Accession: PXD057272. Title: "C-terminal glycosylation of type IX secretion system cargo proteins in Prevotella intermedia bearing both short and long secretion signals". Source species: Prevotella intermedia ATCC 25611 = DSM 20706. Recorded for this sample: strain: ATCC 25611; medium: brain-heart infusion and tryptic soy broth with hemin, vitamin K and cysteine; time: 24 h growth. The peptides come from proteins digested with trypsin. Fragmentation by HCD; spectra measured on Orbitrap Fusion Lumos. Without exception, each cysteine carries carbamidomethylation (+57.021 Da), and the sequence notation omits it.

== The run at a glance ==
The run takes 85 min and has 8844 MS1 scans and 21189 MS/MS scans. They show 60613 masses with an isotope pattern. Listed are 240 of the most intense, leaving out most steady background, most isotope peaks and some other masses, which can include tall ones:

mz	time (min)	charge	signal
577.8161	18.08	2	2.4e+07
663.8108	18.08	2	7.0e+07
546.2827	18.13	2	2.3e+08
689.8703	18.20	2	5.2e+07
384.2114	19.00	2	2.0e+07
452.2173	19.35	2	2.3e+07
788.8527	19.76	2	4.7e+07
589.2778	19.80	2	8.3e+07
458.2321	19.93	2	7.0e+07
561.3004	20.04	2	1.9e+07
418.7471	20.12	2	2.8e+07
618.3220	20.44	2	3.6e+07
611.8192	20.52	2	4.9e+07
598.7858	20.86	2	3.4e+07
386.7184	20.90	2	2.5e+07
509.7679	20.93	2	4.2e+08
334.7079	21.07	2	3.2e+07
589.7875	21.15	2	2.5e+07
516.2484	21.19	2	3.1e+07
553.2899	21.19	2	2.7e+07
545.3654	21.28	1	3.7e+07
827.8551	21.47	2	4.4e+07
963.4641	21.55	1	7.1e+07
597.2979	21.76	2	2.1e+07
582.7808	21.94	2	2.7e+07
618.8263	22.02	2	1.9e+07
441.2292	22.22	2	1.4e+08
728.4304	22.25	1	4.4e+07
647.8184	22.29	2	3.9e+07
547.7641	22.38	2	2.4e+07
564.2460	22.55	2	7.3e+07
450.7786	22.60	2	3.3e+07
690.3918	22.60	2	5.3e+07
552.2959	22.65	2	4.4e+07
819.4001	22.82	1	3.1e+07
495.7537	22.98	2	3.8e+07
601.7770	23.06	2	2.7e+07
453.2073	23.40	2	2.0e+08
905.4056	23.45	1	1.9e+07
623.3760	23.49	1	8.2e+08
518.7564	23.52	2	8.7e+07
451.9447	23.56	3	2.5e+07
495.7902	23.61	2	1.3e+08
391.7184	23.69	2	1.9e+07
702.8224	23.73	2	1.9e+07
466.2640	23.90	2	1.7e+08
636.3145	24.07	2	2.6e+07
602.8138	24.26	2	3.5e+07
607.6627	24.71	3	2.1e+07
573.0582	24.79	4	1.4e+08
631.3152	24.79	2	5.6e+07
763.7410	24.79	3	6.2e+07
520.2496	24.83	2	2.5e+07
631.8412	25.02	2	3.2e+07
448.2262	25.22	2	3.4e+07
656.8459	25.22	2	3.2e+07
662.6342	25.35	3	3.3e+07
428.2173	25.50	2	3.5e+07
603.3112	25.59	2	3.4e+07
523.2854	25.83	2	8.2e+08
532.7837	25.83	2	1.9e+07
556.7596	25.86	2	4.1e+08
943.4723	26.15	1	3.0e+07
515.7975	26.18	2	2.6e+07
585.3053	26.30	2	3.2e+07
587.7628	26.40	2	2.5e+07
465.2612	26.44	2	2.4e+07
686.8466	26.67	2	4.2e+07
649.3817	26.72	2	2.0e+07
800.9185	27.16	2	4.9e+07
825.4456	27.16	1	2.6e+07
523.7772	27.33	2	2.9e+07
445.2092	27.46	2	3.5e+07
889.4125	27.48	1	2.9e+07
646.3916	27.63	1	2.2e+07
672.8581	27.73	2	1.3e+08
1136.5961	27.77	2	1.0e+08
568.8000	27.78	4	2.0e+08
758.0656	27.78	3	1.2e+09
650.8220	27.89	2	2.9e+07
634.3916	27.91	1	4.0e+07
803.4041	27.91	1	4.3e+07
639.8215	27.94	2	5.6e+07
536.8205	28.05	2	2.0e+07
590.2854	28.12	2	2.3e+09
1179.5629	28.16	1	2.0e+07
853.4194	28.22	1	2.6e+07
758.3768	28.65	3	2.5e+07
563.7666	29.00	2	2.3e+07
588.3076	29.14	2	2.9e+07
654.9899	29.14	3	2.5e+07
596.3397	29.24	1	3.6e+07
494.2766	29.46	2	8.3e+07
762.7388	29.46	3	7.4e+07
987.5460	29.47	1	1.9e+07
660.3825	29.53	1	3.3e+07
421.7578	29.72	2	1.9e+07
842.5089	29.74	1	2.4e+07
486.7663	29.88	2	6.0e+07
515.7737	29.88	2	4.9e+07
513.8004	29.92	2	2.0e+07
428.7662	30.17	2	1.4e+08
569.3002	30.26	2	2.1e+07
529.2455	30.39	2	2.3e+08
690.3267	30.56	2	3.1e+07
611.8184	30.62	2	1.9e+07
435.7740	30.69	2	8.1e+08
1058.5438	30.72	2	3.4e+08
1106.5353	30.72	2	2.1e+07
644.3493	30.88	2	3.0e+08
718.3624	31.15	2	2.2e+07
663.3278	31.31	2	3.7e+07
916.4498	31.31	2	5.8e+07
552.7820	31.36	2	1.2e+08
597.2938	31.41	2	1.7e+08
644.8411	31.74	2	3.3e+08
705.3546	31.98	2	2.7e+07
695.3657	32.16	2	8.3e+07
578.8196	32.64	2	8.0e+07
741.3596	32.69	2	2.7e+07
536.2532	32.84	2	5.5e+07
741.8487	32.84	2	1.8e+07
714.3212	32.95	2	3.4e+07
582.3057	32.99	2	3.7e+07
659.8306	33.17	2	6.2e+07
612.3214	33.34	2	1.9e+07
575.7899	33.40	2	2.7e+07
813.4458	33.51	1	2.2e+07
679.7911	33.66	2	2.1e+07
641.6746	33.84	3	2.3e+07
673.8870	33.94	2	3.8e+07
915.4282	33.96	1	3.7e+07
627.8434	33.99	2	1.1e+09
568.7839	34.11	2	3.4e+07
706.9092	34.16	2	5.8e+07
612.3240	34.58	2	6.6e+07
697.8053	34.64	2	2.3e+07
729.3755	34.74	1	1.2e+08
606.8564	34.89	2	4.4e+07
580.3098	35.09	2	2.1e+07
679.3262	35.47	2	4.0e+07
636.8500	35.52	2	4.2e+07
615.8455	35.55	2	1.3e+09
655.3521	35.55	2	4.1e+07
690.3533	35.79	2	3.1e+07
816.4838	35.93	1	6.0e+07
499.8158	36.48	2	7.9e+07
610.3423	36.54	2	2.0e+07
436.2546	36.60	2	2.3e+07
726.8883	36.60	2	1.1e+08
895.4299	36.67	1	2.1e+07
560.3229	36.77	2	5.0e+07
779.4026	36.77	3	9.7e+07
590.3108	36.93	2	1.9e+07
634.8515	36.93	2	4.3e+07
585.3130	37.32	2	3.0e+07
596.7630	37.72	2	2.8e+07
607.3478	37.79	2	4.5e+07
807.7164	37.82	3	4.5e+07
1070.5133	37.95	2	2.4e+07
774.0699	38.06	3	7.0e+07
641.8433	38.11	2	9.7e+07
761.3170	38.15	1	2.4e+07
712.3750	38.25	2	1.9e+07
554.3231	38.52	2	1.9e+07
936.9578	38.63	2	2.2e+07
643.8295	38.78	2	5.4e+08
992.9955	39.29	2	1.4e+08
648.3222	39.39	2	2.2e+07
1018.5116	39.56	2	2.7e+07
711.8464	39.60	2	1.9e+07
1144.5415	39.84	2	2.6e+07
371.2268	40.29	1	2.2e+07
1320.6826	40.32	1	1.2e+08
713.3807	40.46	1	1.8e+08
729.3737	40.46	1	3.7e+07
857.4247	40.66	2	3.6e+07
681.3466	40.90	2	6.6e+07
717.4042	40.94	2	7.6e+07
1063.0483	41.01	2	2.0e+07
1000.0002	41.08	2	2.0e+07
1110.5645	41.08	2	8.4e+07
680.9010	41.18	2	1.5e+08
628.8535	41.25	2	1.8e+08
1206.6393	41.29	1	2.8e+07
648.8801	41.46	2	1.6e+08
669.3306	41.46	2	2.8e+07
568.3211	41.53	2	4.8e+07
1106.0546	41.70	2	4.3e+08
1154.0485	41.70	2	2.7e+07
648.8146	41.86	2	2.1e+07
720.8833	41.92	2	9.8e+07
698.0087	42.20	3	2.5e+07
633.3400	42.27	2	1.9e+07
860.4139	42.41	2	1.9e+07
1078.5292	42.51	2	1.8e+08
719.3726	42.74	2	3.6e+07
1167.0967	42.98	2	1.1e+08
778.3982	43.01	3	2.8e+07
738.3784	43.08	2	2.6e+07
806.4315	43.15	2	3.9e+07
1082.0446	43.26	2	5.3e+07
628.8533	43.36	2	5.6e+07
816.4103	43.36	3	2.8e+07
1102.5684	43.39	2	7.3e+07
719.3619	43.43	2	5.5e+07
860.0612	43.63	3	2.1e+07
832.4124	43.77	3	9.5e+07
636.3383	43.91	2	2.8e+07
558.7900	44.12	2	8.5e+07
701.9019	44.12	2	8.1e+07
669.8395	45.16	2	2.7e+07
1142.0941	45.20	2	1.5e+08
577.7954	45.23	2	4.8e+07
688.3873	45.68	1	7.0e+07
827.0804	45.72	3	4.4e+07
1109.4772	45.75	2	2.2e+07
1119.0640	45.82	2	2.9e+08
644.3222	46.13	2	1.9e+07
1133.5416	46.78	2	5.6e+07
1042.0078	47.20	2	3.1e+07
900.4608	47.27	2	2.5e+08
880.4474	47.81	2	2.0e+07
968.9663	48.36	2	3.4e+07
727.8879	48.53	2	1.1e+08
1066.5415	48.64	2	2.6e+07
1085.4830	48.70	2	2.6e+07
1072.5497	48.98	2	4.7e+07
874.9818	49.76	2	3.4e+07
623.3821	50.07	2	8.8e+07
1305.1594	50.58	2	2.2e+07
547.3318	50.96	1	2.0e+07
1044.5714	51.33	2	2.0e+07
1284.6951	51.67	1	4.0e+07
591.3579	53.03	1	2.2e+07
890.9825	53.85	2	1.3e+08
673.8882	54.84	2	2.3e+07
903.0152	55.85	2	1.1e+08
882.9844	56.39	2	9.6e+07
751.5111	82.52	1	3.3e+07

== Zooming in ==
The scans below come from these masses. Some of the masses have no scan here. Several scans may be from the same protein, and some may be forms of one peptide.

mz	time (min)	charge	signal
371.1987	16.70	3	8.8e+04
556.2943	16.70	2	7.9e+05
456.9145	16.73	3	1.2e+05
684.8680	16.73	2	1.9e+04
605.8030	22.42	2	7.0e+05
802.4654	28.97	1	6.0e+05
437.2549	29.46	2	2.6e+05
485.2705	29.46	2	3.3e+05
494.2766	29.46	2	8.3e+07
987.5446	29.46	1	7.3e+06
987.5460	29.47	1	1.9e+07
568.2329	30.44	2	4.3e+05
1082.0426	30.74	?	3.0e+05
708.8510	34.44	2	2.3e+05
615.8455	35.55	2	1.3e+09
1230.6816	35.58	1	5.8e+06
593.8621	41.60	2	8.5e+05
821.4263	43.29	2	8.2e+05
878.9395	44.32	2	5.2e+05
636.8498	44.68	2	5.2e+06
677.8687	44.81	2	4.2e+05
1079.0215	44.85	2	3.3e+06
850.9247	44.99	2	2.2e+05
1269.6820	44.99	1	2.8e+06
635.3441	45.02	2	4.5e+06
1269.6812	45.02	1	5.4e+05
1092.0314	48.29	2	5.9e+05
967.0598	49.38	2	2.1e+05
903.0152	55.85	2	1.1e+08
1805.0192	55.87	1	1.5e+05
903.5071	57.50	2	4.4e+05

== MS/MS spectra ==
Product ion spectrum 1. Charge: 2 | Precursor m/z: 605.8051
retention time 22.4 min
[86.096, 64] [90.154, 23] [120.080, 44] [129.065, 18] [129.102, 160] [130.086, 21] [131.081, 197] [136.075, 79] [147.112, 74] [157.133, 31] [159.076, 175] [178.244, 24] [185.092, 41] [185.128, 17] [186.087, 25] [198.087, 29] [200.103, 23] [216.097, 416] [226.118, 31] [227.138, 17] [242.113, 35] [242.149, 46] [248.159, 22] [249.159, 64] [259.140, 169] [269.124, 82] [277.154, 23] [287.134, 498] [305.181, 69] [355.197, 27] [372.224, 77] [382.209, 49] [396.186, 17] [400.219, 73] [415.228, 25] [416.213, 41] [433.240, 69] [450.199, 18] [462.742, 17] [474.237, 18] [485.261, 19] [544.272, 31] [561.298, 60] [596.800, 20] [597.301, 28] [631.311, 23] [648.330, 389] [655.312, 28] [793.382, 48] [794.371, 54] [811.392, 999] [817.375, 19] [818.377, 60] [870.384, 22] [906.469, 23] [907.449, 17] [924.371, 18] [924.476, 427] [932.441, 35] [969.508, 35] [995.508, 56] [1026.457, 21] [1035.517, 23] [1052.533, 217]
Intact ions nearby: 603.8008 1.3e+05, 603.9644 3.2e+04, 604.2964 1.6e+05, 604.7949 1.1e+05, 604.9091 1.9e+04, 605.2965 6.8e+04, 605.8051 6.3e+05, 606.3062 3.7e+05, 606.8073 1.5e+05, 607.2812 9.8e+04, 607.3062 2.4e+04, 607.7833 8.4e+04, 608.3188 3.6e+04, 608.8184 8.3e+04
Peaks accounted for: 147.112 y1, 248.159 y2, 305.181 y3, 433.240 y4, 561.298 y5, 648.330 y6, 811.392 y7, 924.476 y8, 462.742 y8++, 995.508 y9, 1052.533 y10, 159.076 b2, 216.097 b3, 287.134 b4, 400.219 b5, 129.102 y1-H2O, 130.086 y1-NH3, 415.228 y4-H2O, 416.213 y4-NH3, 544.272 y5-NH3, 793.382 y7-H2O, 794.371 y7-NH3, 906.469 y8-H2O, 907.449 y8-NH3, 1035.517 y10-NH3, 198.087 b3-H2O, 269.124 b4-H2O, 382.209 b5-H2O, 131.081 a2, 259.140 a4, 372.224 a5, 596.800 precursor-H2O++, 129.065 int(AG), 157.133 int(AI-CO), 185.128 int(AI), 186.087 int(QG), 200.103 int(AGA), 242.149 int(GAI), 249.159 int(IY-CO), 277.154 int(IY), 86.096 imm. L/I, 136.075 imm. Y, 597.301 precursor-H2O++ M+1
Possible identities:
#1 SAGAIYSQQGTK | 0.99
Source protein: Outer membrane protein beta-barrel domain-containing protein (CTM58_12550, A0A2M8TRG4)

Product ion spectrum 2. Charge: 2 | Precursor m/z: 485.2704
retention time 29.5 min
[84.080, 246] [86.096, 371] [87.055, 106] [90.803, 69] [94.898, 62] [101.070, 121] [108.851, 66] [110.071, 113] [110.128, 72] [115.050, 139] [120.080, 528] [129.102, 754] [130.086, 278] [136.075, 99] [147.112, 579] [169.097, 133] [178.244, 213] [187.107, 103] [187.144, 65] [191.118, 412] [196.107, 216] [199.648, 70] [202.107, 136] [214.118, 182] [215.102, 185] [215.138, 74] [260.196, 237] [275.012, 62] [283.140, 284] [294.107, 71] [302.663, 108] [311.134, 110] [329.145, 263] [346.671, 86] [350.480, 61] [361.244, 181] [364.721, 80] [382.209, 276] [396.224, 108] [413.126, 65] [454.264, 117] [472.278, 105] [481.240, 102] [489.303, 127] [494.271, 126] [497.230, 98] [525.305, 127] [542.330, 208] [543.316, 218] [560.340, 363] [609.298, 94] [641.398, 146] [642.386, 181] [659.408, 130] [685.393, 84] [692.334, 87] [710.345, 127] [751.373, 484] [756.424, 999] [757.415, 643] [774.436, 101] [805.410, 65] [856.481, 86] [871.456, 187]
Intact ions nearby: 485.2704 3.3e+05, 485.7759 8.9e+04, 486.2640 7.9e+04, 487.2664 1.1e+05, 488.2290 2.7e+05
Peaks accounted for: 147.112 y1, 260.196 y2, 361.244 y3, 489.303 y4, 560.340 y5, 659.408 y6, 756.424 y7, 115.050 b2, 214.118 b3, 311.134 b4, 481.240 b6, 609.298 b7, 710.345 b8, 129.102 y1-H2O, 130.086 y1-NH3, 472.278 y4-NH3, 542.330 y5-H2O, 543.316 y5-NH3, 641.398 y6-H2O, 642.386 y6-NH3, 196.107 b3-H2O, 692.334 b8-H2O, 87.055 a2, 283.140 a4, 187.144 int(TL-CO), 215.138 int(TL), 84.080 imm. K-NH3, 86.096 imm. L/I, 101.070 imm. Q
Possible identities:
#1 GGVD[-18.0106]VAQTLK | 0.85
Source protein: Outer membrane protein beta-barrel domain-containing protein (CTM58_12550, A0A2M8TRG4)

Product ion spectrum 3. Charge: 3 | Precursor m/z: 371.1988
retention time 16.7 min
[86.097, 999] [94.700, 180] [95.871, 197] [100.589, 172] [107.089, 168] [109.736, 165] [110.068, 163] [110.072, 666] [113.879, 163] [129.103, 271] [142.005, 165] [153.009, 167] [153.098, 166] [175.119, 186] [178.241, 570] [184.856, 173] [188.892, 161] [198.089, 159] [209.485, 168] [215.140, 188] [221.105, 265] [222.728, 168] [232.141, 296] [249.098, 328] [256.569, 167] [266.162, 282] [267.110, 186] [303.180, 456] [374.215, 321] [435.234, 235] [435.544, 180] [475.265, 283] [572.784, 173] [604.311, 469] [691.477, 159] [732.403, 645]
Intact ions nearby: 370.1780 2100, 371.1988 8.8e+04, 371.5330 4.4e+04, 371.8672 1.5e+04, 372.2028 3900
Peaks accounted for: 175.119 y1, 232.141 y2, 303.180 y3, 374.215 y4, 475.265 y5, 604.311 y6, 732.403 y7, 435.234 y8++, 215.140 a2, 249.098 int(EH-H2O), 266.162 int(HK), 267.110 int(EH), 86.097 imm. L/I, 110.072 imm. H
Possible identities:
#1 LEHKETAAGR | 0.99
Source protein: Outer membrane protein beta-barrel domain-containing protein (CTM58_12550, A0A2M8TRG4)

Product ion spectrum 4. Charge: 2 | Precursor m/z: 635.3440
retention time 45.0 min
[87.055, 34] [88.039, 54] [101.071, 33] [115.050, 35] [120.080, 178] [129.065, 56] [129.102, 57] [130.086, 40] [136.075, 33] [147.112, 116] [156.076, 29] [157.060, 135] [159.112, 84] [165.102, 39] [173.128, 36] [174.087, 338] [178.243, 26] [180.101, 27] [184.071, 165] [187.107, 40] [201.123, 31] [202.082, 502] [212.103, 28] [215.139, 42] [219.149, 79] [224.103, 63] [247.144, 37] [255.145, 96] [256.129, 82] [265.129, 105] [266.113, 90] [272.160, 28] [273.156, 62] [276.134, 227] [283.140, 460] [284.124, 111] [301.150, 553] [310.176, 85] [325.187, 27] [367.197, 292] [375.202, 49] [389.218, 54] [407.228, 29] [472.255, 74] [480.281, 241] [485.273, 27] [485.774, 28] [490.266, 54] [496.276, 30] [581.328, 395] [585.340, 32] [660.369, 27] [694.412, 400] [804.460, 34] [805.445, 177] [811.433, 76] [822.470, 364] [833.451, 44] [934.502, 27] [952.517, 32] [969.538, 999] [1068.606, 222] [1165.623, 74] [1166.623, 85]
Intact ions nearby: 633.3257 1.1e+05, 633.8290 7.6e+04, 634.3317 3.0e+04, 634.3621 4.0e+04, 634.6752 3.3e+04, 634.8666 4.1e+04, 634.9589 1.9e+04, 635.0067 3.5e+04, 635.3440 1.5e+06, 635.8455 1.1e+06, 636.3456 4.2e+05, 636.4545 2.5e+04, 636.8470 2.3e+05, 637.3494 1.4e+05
Peaks accounted for: 147.112 y1, 310.176 y2, 367.197 y3, 480.281 y4, 581.328 y5, 694.412 y6, 822.470 y7, 969.538 y8, 485.273 y8++, 1068.606 y9, 202.082 b2, 301.150 b3, 129.102 y1-H2O, 130.086 y1-NH3, 804.460 y7-H2O, 805.445 y7-NH3, 952.517 y8-NH3, 184.071 b2-H2O, 283.140 b3-H2O, 284.124 b3-NH3, 87.055 a1, 174.087 a2, 273.156 a3, 159.112 int(SV-CO), 187.107 int(SV), 215.139 int(IT), 219.149 int(VF-CO), 247.144 int(VF), 272.160 int(TLG), 276.134 int(FQ), 375.202 int(VFQ), 389.218 int(FQI), 490.266 int(FQIT), 101.071 imm. Q, 120.080 imm. F, 136.075 imm. Y, 485.774 y8++ M+1
Possible identities:
#1 NSVFQITLGYK | 0.99
Source protein: Outer membrane protein beta-barrel domain-containing protein (CTM58_12550, A0A2M8TRG4)

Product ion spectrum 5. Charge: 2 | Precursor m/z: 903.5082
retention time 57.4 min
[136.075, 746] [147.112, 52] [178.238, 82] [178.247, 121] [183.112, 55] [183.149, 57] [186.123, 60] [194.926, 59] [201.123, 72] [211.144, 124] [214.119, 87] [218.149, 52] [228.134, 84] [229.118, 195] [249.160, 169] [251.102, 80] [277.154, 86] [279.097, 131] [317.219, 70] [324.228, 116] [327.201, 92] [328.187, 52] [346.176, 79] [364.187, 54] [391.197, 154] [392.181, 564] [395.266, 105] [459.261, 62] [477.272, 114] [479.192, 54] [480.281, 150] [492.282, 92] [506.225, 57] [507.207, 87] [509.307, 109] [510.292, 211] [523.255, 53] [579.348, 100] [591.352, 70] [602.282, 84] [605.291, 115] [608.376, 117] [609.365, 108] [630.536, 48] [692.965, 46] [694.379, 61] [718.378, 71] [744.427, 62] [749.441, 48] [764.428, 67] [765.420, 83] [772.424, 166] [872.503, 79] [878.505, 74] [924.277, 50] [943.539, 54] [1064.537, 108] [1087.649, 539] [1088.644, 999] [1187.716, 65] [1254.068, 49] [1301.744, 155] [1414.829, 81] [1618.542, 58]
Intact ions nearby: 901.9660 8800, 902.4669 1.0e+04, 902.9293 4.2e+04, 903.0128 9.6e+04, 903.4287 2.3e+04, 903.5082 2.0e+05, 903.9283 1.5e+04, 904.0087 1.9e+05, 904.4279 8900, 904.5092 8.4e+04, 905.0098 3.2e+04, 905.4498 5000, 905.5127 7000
Peaks accounted for: 147.112 y1, 218.149 y2, 317.219 y3, 480.281 y4, 579.348 y5, 694.379 y6, 765.420 y7, 878.505 y8, 1088.644 y10, 1187.716 y11, 1301.744 y12, 1414.829 y13, 229.118 b2, 392.181 b3, 718.378 b6, 602.282 b5-NH3, 201.123 a2, 364.187 a3, 183.149 int(PI-CO), 186.123 int(NV-CO), 211.144 int(PI), 214.119 int(NV), 228.134 int(IN), 249.160 int(YI-CO), 251.102 int(DY-CO), 277.154 int(YI), 279.097 int(DY), 324.228 int(PIL), 327.201 int(INV), 391.197 int(YIN), 395.266 int(PILA), 506.225 int(DYIN), 510.292 int(PILAN[+0.9840]), 609.365 int(PILAN[+0.9840]V), 136.075 imm. Y
Possible identities:
#1 LDYINVPILAN[+0.9840]VYVAK | 0.99
Source protein: Outer membrane protein beta-barrel domain-containing protein (CTM58_12550, A0A2M8TRG4)

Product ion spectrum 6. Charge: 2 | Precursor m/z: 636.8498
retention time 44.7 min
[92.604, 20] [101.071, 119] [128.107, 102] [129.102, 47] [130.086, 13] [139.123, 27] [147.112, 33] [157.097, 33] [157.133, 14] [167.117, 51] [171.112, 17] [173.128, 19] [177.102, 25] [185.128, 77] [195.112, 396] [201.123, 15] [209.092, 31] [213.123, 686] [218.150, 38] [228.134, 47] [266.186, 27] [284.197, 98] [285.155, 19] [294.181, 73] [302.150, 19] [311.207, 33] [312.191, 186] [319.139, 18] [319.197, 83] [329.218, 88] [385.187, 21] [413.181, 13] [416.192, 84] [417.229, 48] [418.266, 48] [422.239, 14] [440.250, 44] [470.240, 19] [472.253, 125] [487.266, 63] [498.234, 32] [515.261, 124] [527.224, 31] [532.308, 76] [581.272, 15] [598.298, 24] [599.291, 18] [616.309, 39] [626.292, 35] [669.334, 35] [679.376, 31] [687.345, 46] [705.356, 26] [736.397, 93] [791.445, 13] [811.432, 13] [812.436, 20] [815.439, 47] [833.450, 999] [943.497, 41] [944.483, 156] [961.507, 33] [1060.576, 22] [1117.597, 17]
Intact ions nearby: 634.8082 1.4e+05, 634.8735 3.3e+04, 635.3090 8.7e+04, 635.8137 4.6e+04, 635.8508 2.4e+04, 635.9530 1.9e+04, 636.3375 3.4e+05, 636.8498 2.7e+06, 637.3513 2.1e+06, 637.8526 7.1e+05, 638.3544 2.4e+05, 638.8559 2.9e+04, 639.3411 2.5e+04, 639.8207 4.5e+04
Peaks accounted for: 147.112 y1, 218.150 y2, 319.197 y3, 418.266 y4, 532.308 y5, 679.376 y6, 736.397 y7, 833.450 y8, 417.229 y8++, 961.507 y9, 1060.576 y10, 1117.597 y11, 213.123 b2, 312.191 b3, 440.250 b4, 129.102 y1-H2O, 130.086 y1-NH3, 201.123 y2-NH3, 815.439 y8-H2O, 943.497 y9-H2O, 944.483 y9-NH3, 472.253 y9-H2O++, 195.112 b2-H2O, 294.181 b3-H2O, 422.239 b4-H2O, 128.107 a1, 185.128 a2, 284.197 a3, 157.097 int(GV), 228.134 int(VQ), 285.155 int(GVQ), 302.150 int(PGF), 319.139 int(GFN), 416.192 int(PGFN), 515.261 int(PGFNV), 616.309 int(PGFNVT), 101.071 imm. Q
Possible identities:
#1 [+42.0106]-LGVQPGFNVTAK | 0.85
Source protein: Outer membrane protein beta-barrel domain-containing protein (CTM58_12550, A0A2M8TRG4)

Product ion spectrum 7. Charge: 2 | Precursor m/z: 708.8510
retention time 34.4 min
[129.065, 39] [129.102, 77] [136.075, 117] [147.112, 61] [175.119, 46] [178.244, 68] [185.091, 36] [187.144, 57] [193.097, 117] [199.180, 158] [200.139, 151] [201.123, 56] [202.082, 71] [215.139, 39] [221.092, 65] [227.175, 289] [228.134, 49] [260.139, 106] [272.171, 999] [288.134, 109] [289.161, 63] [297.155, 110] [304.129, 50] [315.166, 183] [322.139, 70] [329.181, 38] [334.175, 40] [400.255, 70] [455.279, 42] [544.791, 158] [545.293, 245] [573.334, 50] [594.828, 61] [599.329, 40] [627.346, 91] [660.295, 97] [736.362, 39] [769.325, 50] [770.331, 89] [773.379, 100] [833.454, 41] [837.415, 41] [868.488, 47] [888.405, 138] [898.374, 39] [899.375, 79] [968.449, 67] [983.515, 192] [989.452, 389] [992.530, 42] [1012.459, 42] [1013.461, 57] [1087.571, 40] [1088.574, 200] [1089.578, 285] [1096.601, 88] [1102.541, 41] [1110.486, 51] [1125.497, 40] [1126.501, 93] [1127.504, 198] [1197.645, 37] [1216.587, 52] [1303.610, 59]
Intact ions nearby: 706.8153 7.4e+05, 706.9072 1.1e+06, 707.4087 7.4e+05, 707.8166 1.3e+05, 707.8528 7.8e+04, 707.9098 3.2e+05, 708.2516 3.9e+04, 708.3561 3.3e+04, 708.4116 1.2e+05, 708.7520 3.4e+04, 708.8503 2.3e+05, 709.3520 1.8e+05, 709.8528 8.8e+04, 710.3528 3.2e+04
Peaks accounted for: 175.119 y1, 272.171 y2, 660.295 y6, 773.379 y7, 888.405 y8, 989.452 y9, 1102.541 y10, 1216.587 y11, 1303.610 y12, 201.123 b2, 315.166 b3, 322.139 y6-NH3++, 297.155 b3-H2O, 329.181 int(NIT)
Possible identities:
#1 ISNITDIDGTDPR | 0.99
Source protein: Outer membrane protein beta-barrel domain-containing protein (CTM58_12550, A0A2M8TRG4)

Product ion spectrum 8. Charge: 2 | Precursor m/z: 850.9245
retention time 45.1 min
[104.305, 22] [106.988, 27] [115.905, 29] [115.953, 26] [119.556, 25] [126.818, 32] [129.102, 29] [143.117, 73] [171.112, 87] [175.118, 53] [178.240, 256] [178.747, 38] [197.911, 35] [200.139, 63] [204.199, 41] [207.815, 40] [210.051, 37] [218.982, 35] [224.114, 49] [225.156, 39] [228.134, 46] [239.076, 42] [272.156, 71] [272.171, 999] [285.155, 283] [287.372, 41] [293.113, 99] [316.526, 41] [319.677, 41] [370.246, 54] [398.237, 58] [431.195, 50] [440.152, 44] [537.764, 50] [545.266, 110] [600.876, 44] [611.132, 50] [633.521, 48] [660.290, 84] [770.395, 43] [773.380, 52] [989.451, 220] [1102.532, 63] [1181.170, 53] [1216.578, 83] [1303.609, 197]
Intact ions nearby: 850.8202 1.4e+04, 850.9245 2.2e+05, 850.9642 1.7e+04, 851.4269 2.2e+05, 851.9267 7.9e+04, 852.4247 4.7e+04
Compared with scan 7, the neutral mass is about 284.15 Da heavier. The peaks in common include scan 7's y1, y2, y6, y7, y9, y10, y11 and y12.
Peaks accounted for: 175.118 y1, 272.171 y2, 545.266 y5, 660.290 y6, 773.380 y7, 989.451 y9, 1102.532 y10, 1216.578 y11, 1303.609 y12, 171.112 b2, 285.155 b3, 398.237 b4, 143.117 a2, 370.246 a4, 200.139 int(LN-CO), 228.134 int(LN)
Possible identities:
#1 GLNISNITDIDGTDPR | 0.99
Source protein: Outer membrane protein beta-barrel domain-containing protein (CTM58_12550, A0A2M8TRG4)

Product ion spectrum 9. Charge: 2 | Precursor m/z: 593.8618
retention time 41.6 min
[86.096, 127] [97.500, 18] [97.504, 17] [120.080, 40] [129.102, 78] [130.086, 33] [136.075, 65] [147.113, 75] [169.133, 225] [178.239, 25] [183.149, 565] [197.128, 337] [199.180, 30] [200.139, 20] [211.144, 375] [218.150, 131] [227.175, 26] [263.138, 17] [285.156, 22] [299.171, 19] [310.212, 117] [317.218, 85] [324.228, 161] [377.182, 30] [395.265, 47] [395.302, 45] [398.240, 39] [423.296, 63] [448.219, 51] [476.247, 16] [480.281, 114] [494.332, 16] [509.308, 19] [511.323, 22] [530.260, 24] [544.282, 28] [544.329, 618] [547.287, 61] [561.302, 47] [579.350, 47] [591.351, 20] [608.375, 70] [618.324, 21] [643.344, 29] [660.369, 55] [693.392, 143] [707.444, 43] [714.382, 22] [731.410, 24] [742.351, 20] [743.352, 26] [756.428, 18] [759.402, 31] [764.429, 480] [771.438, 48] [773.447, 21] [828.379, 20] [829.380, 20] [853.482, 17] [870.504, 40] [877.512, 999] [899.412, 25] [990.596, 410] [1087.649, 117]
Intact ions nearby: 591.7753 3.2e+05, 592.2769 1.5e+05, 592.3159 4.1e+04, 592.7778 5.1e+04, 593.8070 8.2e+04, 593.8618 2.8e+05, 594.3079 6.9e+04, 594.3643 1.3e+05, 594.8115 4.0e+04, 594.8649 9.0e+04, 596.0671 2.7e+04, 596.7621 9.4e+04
Relative to scan 5, this peptide measures about 619.29 Da lighter. Shared peaks include that scan's y1, y2, y3, y4 and y5.
Peaks accounted for: 147.113 y1, 218.150 y2, 317.218 y3, 480.281 y4, 579.350 y5, 693.392 y6, 764.429 y7, 877.512 y8, 990.596 y9, 1087.649 y10, 544.329 y10++, 197.128 b2, 310.212 b3, 423.296 b4, 494.332 b5, 608.375 b6, 707.444 b7, 870.504 b8, 129.102 y1-H2O, 130.086 y1-NH3, 200.139 y2-H2O, 591.351 b6-NH3, 853.482 b8-NH3, 169.133 a2, 395.302 a4, 183.149 int(PI-CO), 199.180 int(IL-CO), 211.144 int(PI), 227.175 int(IL), 263.138 int(VY), 285.156 int(ANV), 299.171 int(LAN), 324.228 int(PIL), 377.182 int(NVY), 395.265 int(PILA), 398.240 int(LANV), 448.219 int(ANVY), 476.247 int(NVYV), 509.308 int(PILAN), 86.096 imm. L/I, 136.075 imm. Y
Possible identities:
#1 VPILANVYVAK | 0.99
Source protein: Outer membrane protein beta-barrel domain-containing protein (CTM58_12550, A0A2M8TRG4)

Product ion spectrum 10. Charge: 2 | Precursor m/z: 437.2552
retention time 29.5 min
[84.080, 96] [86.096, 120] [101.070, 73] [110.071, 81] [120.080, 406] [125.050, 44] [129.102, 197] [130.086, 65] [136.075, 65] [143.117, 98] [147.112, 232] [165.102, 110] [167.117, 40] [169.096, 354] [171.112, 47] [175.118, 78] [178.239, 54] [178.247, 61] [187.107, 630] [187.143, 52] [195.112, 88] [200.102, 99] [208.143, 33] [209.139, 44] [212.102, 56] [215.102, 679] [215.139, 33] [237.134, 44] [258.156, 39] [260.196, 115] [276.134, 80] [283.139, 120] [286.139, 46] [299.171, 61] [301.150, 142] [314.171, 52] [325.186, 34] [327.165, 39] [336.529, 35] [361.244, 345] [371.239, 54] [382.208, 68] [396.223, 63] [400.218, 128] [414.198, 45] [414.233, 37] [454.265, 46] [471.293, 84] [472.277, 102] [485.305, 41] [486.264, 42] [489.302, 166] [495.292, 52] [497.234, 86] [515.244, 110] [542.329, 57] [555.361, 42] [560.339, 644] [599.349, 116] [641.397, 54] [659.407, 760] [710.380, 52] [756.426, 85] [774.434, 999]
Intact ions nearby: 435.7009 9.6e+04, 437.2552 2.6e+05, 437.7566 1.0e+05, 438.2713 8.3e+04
Relative to scan 2, this peptide measures about 96.03 Da lighter. The two peak together, so the shorter may have broken off the longer in the ion source. Recurring here: scan 2's y1, y2, y3, y4, y5 and y6. Moved by the same mass: scan 2's b4 to 215.102 (b2 here).
Peaks accounted for: 147.112 y1, 260.196 y2, 361.244 y3, 489.302 y4, 560.339 y5, 659.407 y6, 774.434 y7, 215.102 b2, 314.171 b3, 129.102 y1-H2O, 130.086 y1-NH3, 471.293 y4-H2O, 472.277 y4-NH3, 542.329 y5-H2O, 641.397 y6-H2O, 756.426 y7-H2O, 187.107 a2, 143.117 int(VA-CO), 171.112 int(VA), 187.143 int(TL-CO), 200.102 int(AQ), 215.139 int(TL), 283.139 int(AQT-H2O), 286.139 int(DVA), 299.171 int(VAQ), 301.150 int(AQT), 400.218 int(VAQT), 414.198 int(DVAQ), 414.233 int(AQTL), 84.080 imm. K-NH3, 86.096 imm. L/I, 101.070 imm. Q
Possible identities:
#1 VDVAQTLK | 0.99
Source protein: Outer membrane protein beta-barrel domain-containing protein (CTM58_12550, A0A2M8TRG4)

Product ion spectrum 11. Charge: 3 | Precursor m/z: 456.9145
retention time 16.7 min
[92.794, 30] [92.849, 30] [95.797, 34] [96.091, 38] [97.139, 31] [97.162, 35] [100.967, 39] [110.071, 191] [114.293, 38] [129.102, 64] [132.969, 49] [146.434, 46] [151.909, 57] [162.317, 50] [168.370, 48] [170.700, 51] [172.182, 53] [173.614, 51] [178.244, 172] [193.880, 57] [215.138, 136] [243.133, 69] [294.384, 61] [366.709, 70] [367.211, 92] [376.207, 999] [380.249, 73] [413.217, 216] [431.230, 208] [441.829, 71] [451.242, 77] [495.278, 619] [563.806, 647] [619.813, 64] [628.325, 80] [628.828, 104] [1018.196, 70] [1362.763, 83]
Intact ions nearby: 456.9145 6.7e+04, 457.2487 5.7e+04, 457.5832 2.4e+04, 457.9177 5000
Peaks accounted for: 366.709 y7++, 431.230 y8++, 495.278 y9++, 563.806 y10++, 376.207 y10+++, 628.325 y11++, 243.133 b2, 619.813 y11-NH3++, 215.138 a2, 451.242 precursor-NH3+++, 110.071 imm. H, 628.828 y11++ M+1
Possible identities:
#1 LEHKETAAGRTR | 0.90
Source protein: Outer membrane protein beta-barrel domain-containing protein (CTM58_12550, A0A2M8TRG4)

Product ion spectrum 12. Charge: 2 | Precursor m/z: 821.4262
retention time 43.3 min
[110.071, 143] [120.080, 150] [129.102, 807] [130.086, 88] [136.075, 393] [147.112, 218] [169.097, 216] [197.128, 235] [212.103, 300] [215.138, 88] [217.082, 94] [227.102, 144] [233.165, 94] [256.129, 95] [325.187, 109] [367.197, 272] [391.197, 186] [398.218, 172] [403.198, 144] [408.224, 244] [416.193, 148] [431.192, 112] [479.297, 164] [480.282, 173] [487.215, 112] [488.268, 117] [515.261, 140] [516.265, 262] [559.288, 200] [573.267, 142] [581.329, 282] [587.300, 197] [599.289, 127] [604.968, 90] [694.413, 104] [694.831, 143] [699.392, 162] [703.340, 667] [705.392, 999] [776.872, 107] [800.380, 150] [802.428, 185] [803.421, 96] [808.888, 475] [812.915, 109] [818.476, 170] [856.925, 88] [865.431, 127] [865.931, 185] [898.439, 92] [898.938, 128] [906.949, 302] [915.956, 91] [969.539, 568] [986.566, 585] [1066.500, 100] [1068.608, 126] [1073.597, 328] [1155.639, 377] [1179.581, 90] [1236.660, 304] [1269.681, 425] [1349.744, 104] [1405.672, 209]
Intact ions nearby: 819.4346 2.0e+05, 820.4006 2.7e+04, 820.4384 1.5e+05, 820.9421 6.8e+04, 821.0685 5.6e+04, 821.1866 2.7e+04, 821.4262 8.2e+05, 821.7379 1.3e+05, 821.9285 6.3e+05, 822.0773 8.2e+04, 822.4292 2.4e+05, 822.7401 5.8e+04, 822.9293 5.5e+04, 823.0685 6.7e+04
Relative to scan 4, the neutral mass is about 372.16 Da heavier. Shared peaks include that scan's y1, y3, y4, y5, y6, y8 and y9.
Peaks accounted for: 147.112 y1, 367.197 y3, 480.282 y4, 581.329 y5, 694.413 y6, 969.539 y8, 1068.608 y9, 1155.639 y10, 1269.681 y11, 699.392 y12++, 487.215 b4, 129.102 y1-H2O, 130.086 y1-NH3, 217.082 a2, 812.915 precursor-NH3++, 120.080 imm. F, 136.075 imm. Y
Possible identities:
#1 DEKNSVFQITLGYK | 0.99
Source protein: Outer membrane protein beta-barrel domain-containing protein (CTM58_12550, A0A2M8TRG4)

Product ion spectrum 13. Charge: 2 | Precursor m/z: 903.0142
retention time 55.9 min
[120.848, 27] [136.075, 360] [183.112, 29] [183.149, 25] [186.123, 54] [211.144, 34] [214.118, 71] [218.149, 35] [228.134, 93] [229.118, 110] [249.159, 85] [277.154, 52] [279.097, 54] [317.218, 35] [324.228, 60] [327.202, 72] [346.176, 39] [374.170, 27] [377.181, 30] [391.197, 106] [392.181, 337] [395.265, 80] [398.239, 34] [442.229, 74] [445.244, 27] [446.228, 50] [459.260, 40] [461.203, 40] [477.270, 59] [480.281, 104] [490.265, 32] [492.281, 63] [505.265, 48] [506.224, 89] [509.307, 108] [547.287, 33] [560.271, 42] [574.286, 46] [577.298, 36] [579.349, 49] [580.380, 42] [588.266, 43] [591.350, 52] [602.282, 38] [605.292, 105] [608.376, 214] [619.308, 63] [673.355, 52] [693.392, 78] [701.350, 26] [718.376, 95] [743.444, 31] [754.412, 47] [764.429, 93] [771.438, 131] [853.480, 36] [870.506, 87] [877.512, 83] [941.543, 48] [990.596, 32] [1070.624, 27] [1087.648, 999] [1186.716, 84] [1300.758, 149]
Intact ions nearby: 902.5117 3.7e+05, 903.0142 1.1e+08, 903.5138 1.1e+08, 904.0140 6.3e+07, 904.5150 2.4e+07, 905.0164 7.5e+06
Relative to scan 5, this peptide measures about 0.99 Da lighter. Shared peaks include that scan's b2, b3, b6, y2, y3, y4 and y5. Moved by the same mass: scan 5's y6 to 693.392, y7 to 764.429, y8 to 877.512, y10 to 1087.648, y11 to 1186.716.
Peaks accounted for: 218.149 y2, 317.218 y3, 480.281 y4, 579.349 y5, 693.392 y6, 764.429 y7, 877.512 y8, 990.596 y9, 1087.648 y10, 1186.716 y11, 1300.758 y12, 229.118 b2, 392.181 b3, 505.265 b4, 619.308 b5, 718.376 b6, 1070.624 y10-NH3, 374.170 b3-H2O, 602.282 b5-NH3, 701.350 b6-NH3, 477.270 a4, 183.149 int(PI-CO), 186.123 int(NV-CO), 211.144 int(PI), 214.118 int(NV), 228.134 int(IN), 249.159 int(YI-CO), 277.154 int(YI), 279.097 int(DY), 324.228 int(PIL), 327.202 int(INV), 377.181 int(NVY), 391.197 int(YIN), 395.265 int(PILA), 398.239 int(LANV), 490.265 int(YINV), 506.224 int(DYIN), 509.307 int(PILAN), 608.376 int(PILANV), 136.075 imm. Y
Possible identities:
#1 LDYINVPILANVYVAK | 0.99
Source protein: Outer membrane protein beta-barrel domain-containing protein (CTM58_12550, A0A2M8TRG4)

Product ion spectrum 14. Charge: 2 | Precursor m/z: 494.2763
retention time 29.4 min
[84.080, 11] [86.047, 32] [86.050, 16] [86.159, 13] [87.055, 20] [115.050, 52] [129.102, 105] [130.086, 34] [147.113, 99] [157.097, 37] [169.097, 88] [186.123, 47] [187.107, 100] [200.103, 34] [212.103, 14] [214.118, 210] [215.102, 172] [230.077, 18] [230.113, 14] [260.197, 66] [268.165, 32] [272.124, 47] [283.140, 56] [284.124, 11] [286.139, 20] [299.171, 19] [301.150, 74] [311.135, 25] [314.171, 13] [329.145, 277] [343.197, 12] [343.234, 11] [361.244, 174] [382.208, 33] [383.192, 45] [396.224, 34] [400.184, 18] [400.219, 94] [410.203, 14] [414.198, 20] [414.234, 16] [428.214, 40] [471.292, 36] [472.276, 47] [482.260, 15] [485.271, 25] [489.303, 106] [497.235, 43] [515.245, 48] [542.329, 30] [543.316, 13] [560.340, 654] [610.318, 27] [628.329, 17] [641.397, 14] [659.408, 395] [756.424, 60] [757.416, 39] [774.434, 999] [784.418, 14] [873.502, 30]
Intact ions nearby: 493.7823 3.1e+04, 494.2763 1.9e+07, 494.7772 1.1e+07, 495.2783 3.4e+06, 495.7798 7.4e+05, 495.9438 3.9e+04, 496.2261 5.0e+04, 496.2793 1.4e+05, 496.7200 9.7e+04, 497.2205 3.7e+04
Against scan 2, this peptide measures about 18.01 Da heavier. Recurring here: that scan's b2, b3, y1, y2, y3, y4, y5 and y6. Moved by the same mass: that scan's b4 to 329.145, y7 to 774.434.
Peaks accounted for: 147.113 y1, 260.197 y2, 361.244 y3, 489.303 y4, 560.340 y5, 659.408 y6, 774.434 y7, 873.502 y8, 115.050 b2, 214.118 b3, 329.145 b4, 428.214 b5, 129.102 y1-H2O, 130.086 y1-NH3, 343.234 y3-H2O, 471.292 y4-H2O, 472.276 y4-NH3, 542.329 y5-H2O, 543.316 y5-NH3, 641.397 y6-H2O, 756.424 y7-H2O, 311.135 b4-H2O, 410.203 b5-H2O, 87.055 a2, 186.123 a3, 301.150 a4, 400.219 a5, 485.271 precursor-H2O++, 157.097 int(GV), 187.107 int(VD-CO), 200.103 int(AQ), 212.103 int(QT-H2O), 215.102 int(VD), 230.113 int(QT), 272.124 int(GVD), 286.139 int(DVA), 299.171 int(VAQ), 314.171 int(VDV), 343.197 int(QTL), 414.198 int(DVAQ), 414.234 int(AQTL), 84.080 imm. K-NH3
Possible identities:
#1 GGVDVAQTLK | 0.99
Source protein: Outer membrane protein beta-barrel domain-containing protein (CTM58_12550, A0A2M8TRG4)

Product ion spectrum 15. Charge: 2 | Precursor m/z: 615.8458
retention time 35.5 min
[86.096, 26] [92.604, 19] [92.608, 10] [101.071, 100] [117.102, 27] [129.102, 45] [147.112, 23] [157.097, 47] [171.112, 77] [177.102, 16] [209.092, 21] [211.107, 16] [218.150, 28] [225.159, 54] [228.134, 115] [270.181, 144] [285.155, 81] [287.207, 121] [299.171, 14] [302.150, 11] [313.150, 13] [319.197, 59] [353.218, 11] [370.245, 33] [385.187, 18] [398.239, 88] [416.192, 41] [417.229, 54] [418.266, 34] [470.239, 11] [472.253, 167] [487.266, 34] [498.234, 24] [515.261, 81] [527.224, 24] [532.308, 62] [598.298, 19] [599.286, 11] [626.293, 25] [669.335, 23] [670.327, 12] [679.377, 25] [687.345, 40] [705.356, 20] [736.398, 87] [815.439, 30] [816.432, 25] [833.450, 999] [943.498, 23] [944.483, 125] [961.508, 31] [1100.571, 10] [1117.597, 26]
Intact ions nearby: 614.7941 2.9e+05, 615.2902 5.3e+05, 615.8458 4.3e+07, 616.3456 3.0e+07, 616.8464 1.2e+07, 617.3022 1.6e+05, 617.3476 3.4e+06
Compared with scan 6, this peptide measures about 42.01 Da lighter. Recurring here: that scan's y4, y5, y6, y7, y8, y8++, y9 and y11. Moved by the same mass: that scan's b2 to 171.112, b3 to 270.181, b4 to 398.239.
Peaks accounted for: 147.112 y1, 218.150 y2, 319.197 y3, 418.266 y4, 532.308 y5, 679.377 y6, 736.398 y7, 833.450 y8, 417.229 y8++, 961.508 y9, 1117.597 y11, 171.112 b2, 270.181 b3, 398.239 b4, 129.102 y1-H2O, 815.439 y8-H2O, 943.498 y9-H2O, 944.483 y9-NH3, 472.253 y9-H2O++, 1100.571 y11-NH3, 370.245 a4, 157.097 int(GV), 228.134 int(VQ), 285.155 int(GVQ), 302.150 int(PGF), 416.192 int(PGFN), 515.261 int(PGFNV), 86.096 imm. L/I, 101.071 imm. Q
Possible identities:
#1 LGVQPGFNVTAK | 0.99
Source protein: Outer membrane protein beta-barrel domain-containing protein (CTM58_12550, A0A2M8TRG4)

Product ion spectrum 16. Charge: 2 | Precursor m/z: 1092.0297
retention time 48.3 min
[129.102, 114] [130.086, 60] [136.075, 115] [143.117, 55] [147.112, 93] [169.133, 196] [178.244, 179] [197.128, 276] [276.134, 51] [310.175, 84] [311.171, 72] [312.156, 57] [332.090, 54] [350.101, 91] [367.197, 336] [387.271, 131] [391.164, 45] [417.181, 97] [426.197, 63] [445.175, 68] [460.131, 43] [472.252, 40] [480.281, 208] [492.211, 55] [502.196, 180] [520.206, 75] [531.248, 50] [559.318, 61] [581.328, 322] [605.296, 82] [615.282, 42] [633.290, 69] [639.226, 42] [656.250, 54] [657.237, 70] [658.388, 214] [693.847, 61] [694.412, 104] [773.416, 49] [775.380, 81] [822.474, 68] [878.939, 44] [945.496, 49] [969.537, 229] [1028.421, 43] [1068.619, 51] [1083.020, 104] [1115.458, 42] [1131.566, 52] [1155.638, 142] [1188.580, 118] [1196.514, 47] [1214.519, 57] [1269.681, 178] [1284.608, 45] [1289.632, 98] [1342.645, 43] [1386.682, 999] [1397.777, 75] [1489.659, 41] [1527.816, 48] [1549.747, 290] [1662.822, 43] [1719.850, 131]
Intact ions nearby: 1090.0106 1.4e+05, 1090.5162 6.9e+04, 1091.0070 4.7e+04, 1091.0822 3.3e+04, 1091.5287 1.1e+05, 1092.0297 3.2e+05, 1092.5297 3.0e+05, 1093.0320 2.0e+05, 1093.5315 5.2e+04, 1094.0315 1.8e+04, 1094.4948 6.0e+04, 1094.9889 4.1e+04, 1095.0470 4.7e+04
Compared with scan 12, the neutral mass is about 541.21 Da heavier. Recurring here: that scan's y3, y4, y5, y6, y8, y9, y10 and y11. Shifted by that mass: that scan's b4 to 1028.421 (b9 here).
Peaks accounted for: 147.112 y1, 310.175 y2, 367.197 y3, 480.281 y4, 581.328 y5, 694.412 y6, 822.474 y7, 969.537 y8, 1068.619 y9, 1155.638 y10, 1269.681 y11, 1397.777 y12, 878.939 y15++, 197.128 b2, 312.156 b3, 657.237 b6, 1028.421 b9, 1115.458 b10, 1214.519 b11, 129.102 y1-H2O, 130.086 y1-NH3, 639.226 b6-H2O, 1196.514 b11-H2O, 169.133 a2, 1083.020 precursor-H2O++, 276.134 int(FQ), 136.075 imm. Y
Possible identities:
#1 [+26.0157]-VADDDDEKNSVFQITLGYK | 0.85
Source protein: Outer membrane protein beta-barrel domain-containing protein (CTM58_12550, A0A2M8TRG4)

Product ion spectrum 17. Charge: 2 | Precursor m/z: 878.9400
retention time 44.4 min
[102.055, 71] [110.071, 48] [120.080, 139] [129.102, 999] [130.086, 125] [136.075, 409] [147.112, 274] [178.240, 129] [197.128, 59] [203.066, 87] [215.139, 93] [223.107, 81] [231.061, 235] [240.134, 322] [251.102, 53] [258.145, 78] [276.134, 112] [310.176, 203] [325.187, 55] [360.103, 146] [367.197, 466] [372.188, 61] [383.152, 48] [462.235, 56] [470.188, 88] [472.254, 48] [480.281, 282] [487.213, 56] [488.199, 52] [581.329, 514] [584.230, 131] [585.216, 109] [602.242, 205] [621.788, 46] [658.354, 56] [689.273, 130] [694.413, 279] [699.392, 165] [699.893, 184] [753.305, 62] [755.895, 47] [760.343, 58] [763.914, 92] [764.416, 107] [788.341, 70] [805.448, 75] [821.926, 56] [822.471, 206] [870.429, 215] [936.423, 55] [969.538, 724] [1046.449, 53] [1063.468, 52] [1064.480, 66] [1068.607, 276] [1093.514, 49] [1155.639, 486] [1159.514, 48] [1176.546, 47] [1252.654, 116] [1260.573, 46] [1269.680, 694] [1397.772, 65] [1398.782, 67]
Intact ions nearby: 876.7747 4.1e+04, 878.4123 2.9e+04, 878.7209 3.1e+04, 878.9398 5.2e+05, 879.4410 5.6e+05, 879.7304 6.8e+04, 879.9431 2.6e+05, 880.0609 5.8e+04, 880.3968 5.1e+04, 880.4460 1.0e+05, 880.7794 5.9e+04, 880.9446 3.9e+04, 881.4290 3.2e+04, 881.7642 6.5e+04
Compared with scan 12, this peptide measures about 115.03 Da heavier. Shared peaks include scan 12's y4, y5, y6, y8, y9, y10, y11 and y12++. Moved by the same mass: that scan's b4 to 602.242 (b5 here).
Peaks accounted for: 147.112 y1, 310.176 y2, 367.197 y3, 480.281 y4, 581.329 y5, 694.413 y6, 822.471 y7, 969.538 y8, 1068.607 y9, 1155.639 y10, 1269.680 y11, 1397.772 y12, 699.392 y12++, 763.914 y13++, 231.061 b2, 360.103 b3, 488.199 b4, 602.242 b5, 689.273 b6, 788.341 b7, 1063.468 b9, 1176.546 b10, 129.102 y1-H2O, 130.086 y1-NH3, 805.448 y7-NH3, 1252.654 y11-NH3, 470.188 b4-H2O, 584.230 b5-H2O, 585.216 b5-NH3, 1046.449 b9-NH3, 1260.573 b11-NH3, 203.066 a2, 760.343 a7, 870.429 precursor-NH3++, 197.128 int(IT-H2O), 215.139 int(IT), 240.134 int(EK-H2O), 258.145 int(EK), 276.134 int(FQ), 372.188 int(EKN), 462.235 int(SVFQ), 487.213 int(DEKN), 102.055 imm. E, 120.080 imm. F, 136.075 imm. Y, 699.893 y12++ M+1, 764.416 y13++ M+1, 1064.480 b9 M+1, 1398.782 y12 M+1
Possible identities:
#1 DDEKNSVFQITLGYK | 0.99
Source protein: Outer membrane protein beta-barrel domain-containing protein (CTM58_12550, A0A2M8TRG4)

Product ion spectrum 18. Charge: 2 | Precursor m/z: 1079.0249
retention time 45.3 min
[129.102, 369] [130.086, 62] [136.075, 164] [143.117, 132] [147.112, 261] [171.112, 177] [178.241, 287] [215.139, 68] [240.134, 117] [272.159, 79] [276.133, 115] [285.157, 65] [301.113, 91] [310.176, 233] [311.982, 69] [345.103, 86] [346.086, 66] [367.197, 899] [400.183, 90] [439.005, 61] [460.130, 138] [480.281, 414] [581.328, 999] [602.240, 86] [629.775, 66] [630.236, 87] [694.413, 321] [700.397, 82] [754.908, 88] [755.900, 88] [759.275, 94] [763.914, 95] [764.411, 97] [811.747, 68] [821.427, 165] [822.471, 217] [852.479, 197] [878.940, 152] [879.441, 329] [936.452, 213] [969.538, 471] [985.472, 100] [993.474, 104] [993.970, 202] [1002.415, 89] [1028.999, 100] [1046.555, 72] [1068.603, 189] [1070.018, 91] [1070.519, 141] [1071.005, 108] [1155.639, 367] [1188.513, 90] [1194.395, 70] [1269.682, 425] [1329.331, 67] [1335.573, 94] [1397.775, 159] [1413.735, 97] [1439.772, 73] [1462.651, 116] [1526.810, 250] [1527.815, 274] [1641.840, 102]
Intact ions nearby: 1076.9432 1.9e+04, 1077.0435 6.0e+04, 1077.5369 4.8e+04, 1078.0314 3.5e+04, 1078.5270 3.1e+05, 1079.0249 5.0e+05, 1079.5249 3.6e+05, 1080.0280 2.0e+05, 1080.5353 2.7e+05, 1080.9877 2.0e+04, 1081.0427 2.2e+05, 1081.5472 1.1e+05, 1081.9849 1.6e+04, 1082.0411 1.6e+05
Peaks accounted for: 147.112 y1, 310.176 y2, 367.197 y3, 480.281 y4, 581.328 y5, 694.413 y6, 822.471 y7, 969.538 y8, 1068.603 y9, 1155.639 y10, 1269.682 y11, 1397.775 y12, 1526.810 y13, 763.914 y13++, 1641.840 y14, 821.427 y14++, 878.940 y15++, 936.452 y16++, 993.474 y17++, 1028.999 y18++, 171.112 b2, 285.157 b3, 400.183 b4, 630.236 b6, 759.275 b7, 1462.651 b13, 129.102 y1-H2O, 130.086 y1-NH3, 754.908 y13-H2O++, 143.117 a2, 602.240 a6, 1070.018 precursor-NH3++, 215.139 int(IT), 272.159 int(TLG), 276.133 int(FQ), 301.113 int(AND), 345.103 int(NDD), 346.086 int(DDD), 460.130 int(NDDD), 136.075 imm. Y, 764.411 y13++ M+1, 879.441 y15++ M+1, 993.970 y17++ M+1, 1070.519 precursor-NH3++ M+1, 1527.815 y13 M+1
Possible identities:
#1 VANDDDEKNSVFQITLGYK via the M+1 peak | 0.90
Source protein: a variant or close relative of Outer membrane protein beta-barrel domain-containing protein (CTM58_12550, A0A2M8TRG4)

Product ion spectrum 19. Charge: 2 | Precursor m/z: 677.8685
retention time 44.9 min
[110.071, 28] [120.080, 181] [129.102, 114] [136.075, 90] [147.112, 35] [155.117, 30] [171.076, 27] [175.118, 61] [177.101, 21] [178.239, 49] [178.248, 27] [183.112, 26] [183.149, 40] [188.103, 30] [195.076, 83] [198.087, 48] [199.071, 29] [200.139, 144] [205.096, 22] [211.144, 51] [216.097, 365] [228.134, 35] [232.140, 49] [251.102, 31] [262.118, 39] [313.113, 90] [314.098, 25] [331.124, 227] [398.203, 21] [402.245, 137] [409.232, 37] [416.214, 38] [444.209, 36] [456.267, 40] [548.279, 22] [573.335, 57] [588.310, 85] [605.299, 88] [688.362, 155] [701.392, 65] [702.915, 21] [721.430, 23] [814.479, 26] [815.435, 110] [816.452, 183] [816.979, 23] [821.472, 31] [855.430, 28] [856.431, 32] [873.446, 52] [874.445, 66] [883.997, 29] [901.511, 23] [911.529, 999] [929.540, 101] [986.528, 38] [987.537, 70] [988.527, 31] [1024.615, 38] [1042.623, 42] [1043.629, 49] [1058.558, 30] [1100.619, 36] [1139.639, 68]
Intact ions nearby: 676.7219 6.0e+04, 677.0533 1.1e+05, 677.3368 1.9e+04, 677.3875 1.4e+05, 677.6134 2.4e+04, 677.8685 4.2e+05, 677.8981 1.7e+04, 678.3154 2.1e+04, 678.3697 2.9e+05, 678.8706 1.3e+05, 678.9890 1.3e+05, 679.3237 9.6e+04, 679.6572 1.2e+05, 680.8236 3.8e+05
Peaks accounted for: 175.118 y1, 402.245 y4, 588.310 y6, 701.392 y7, 814.479 y8, 911.529 y9, 456.267 y9++, 1024.615 y10, 1139.639 y11, 216.097 b2, 331.124 b3, 444.209 b4, 198.087 b2-H2O, 199.071 b2-NH3, 313.113 b3-H2O, 314.098 b3-NH3, 188.103 a2, 416.214 a4, 183.149 int(IP-CO), 211.144 int(IP), 228.134 int(GGL)
Possible identities:
#1 NTDIPLIADGGLR | 0.99
Source protein: Inosine-5'-monophosphate dehydrogenase (guaB, A0A0S3ULB8)

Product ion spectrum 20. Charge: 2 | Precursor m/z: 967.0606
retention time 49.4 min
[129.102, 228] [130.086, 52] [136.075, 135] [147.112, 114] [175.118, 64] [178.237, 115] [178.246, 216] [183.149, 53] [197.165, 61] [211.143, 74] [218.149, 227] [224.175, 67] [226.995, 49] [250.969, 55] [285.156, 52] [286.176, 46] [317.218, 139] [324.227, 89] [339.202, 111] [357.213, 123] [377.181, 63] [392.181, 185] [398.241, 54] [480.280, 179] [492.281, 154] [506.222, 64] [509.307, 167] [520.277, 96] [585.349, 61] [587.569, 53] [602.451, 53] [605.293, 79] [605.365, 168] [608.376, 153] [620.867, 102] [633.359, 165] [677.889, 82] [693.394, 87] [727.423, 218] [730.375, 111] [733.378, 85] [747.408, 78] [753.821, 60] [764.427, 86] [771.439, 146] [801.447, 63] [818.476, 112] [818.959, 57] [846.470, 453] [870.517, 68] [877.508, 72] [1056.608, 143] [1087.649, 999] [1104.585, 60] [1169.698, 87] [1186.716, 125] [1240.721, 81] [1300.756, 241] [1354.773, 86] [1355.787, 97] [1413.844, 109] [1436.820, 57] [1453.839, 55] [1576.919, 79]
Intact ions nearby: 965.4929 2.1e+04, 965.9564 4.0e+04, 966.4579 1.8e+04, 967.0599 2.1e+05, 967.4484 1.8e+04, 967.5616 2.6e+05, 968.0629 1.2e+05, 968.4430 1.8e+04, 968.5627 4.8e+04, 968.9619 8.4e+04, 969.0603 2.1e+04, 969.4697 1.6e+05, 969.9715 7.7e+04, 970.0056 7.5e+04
Compared with scan 13, this peptide measures about 128.09 Da heavier. Shared peaks include that scan's y3, y4, y6, y7, y8, y10, y11 and y12. Moved by the same mass: that scan's b2 to 357.213 (b3 here), b3 to 520.277 (b4 here), b4 to 633.359 (b5 here), b5 to 747.408 (b6 here), b6 to 846.470 (b7 here).
Peaks accounted for: 147.112 y1, 218.149 y2, 317.218 y3, 480.280 y4, 693.394 y6, 764.427 y7, 877.508 y8, 1087.649 y10, 1186.716 y11, 1300.756 y12, 1413.844 y13, 1576.919 y14, 357.213 b3, 520.277 b4, 633.359 b5, 747.408 b6, 846.470 b7, 1056.608 b9, 1169.698 b10, 585.349 b10++, 1240.721 b11, 620.867 b11++, 1354.773 b12, 677.889 b12++, 1453.839 b13, 727.423 b13++, 129.102 y1-H2O, 130.086 y1-NH3, 224.175 b2-H2O, 339.202 b3-H2O, 730.375 b6-NH3, 1436.820 b13-NH3, 492.281 a4, 605.365 a5, 818.476 a7, 183.149 int(PI-CO), 211.143 int(PI), 285.156 int(ANV), 324.227 int(PIL), 377.181 int(NVY), 392.181 int(LDY), 398.241 int(LANV), 506.222 int(DYIN), 509.307 int(PILAN), 608.376 int(PILANV), 136.075 imm. Y, 1355.787 b12 M+1
Possible identities:
#1 KLDYINVPILANVYVAK | 0.99
Source protein: Outer membrane protein beta-barrel domain-containing protein (CTM58_12550, A0A2M8TRG4)

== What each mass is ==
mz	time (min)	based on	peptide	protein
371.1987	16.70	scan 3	LEHKETAAGR	Outer membrane protein beta-barrel domain-containing protein (A0A2M8TRG4)
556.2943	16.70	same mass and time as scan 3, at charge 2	LEHKETAAGR	Outer membrane protein beta-barrel domain-containing protein (A0A2M8TRG4)
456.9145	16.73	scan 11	LEHKETAAGRTR	Outer membrane protein beta-barrel domain-containing protein (A0A2M8TRG4)
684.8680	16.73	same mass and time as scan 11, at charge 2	LEHKETAAGRTR	Outer membrane protein beta-barrel domain-containing protein (A0A2M8TRG4)
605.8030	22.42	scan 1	SAGAIYSQQGTK	Outer membrane protein beta-barrel domain-containing protein (A0A2M8TRG4)
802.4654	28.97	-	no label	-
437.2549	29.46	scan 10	VDVAQTLK	Outer membrane protein beta-barrel domain-containing protein (A0A2M8TRG4)
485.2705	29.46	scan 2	GGVD[-18.0106]VAQTLK	Outer membrane protein beta-barrel domain-containing protein (A0A2M8TRG4)
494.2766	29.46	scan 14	GGVDVAQTLK	Outer membrane protein beta-barrel domain-containing protein (A0A2M8TRG4)
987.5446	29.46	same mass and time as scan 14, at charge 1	GGVDVAQTLK	Outer membrane protein beta-barrel domain-containing protein (A0A2M8TRG4)
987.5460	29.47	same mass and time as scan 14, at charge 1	GGVDVAQTLK	Outer membrane protein beta-barrel domain-containing protein (A0A2M8TRG4)
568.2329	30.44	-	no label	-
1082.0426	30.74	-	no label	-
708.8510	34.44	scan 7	ISNITDIDGTDPR	Outer membrane protein beta-barrel domain-containing protein (A0A2M8TRG4)
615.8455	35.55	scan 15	LGVQPGFNVTAK	Outer membrane protein beta-barrel domain-containing protein (A0A2M8TRG4)
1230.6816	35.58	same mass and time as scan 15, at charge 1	LGVQPGFNVTAK	Outer membrane protein beta-barrel domain-containing protein (A0A2M8TRG4)
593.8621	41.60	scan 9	VPILANVYVAK	Outer membrane protein beta-barrel domain-containing protein (A0A2M8TRG4)
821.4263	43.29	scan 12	DEKNSVFQITLGYK	Outer membrane protein beta-barrel domain-containing protein (A0A2M8TRG4)
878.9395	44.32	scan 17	DDEKNSVFQITLGYK	Outer membrane protein beta-barrel domain-containing protein (A0A2M8TRG4)
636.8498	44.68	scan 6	[+42.0106]-LGVQPGFNVTAK	Outer membrane protein beta-barrel domain-containing protein (A0A2M8TRG4)
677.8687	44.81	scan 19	NTDIPLIADGGLR	guaB
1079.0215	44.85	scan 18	VANDDDEKNSVFQITLGYK via the M+1 peak	a variant or close relative of Outer membrane protein beta-barrel domain-containing protein (A0A2M8TRG4)
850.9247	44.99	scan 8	GLNISNITDIDGTDPR	Outer membrane protein beta-barrel domain-containing protein (A0A2M8TRG4)
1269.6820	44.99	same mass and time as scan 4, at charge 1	NSVFQITLGYK	Outer membrane protein beta-barrel domain-containing protein (A0A2M8TRG4)
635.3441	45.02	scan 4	NSVFQITLGYK	Outer membrane protein beta-barrel domain-containing protein (A0A2M8TRG4)
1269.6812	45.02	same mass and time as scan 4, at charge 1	NSVFQITLGYK	Outer membrane protein beta-barrel domain-containing protein (A0A2M8TRG4)
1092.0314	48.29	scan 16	[+26.0157]-VADDDDEKNSVFQITLGYK	Outer membrane protein beta-barrel domain-containing protein (A0A2M8TRG4)
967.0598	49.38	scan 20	KLDYINVPILANVYVAK	Outer membrane protein beta-barrel domain-containing protein (A0A2M8TRG4)
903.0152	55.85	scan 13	LDYINVPILANVYVAK	Outer membrane protein beta-barrel domain-containing protein (A0A2M8TRG4)
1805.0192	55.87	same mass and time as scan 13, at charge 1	LDYINVPILANVYVAK	Outer membrane protein beta-barrel domain-containing protein (A0A2M8TRG4)
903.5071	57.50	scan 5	LDYINVPILAN[+0.9840]VYVAK	Outer membrane protein beta-barrel domain-containing protein (A0A2M8TRG4)

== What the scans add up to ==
- Scans 1, 2, 3, 4, 5, 6, 7, 8, 9, 10, 11, 12, 13, 14, 15, 16, 17, 18 and 20: 16 peptides of Outer membrane protein beta-barrel domain-containing protein (CTM58_12550, A0A2M8TRG4) or of its close relatives.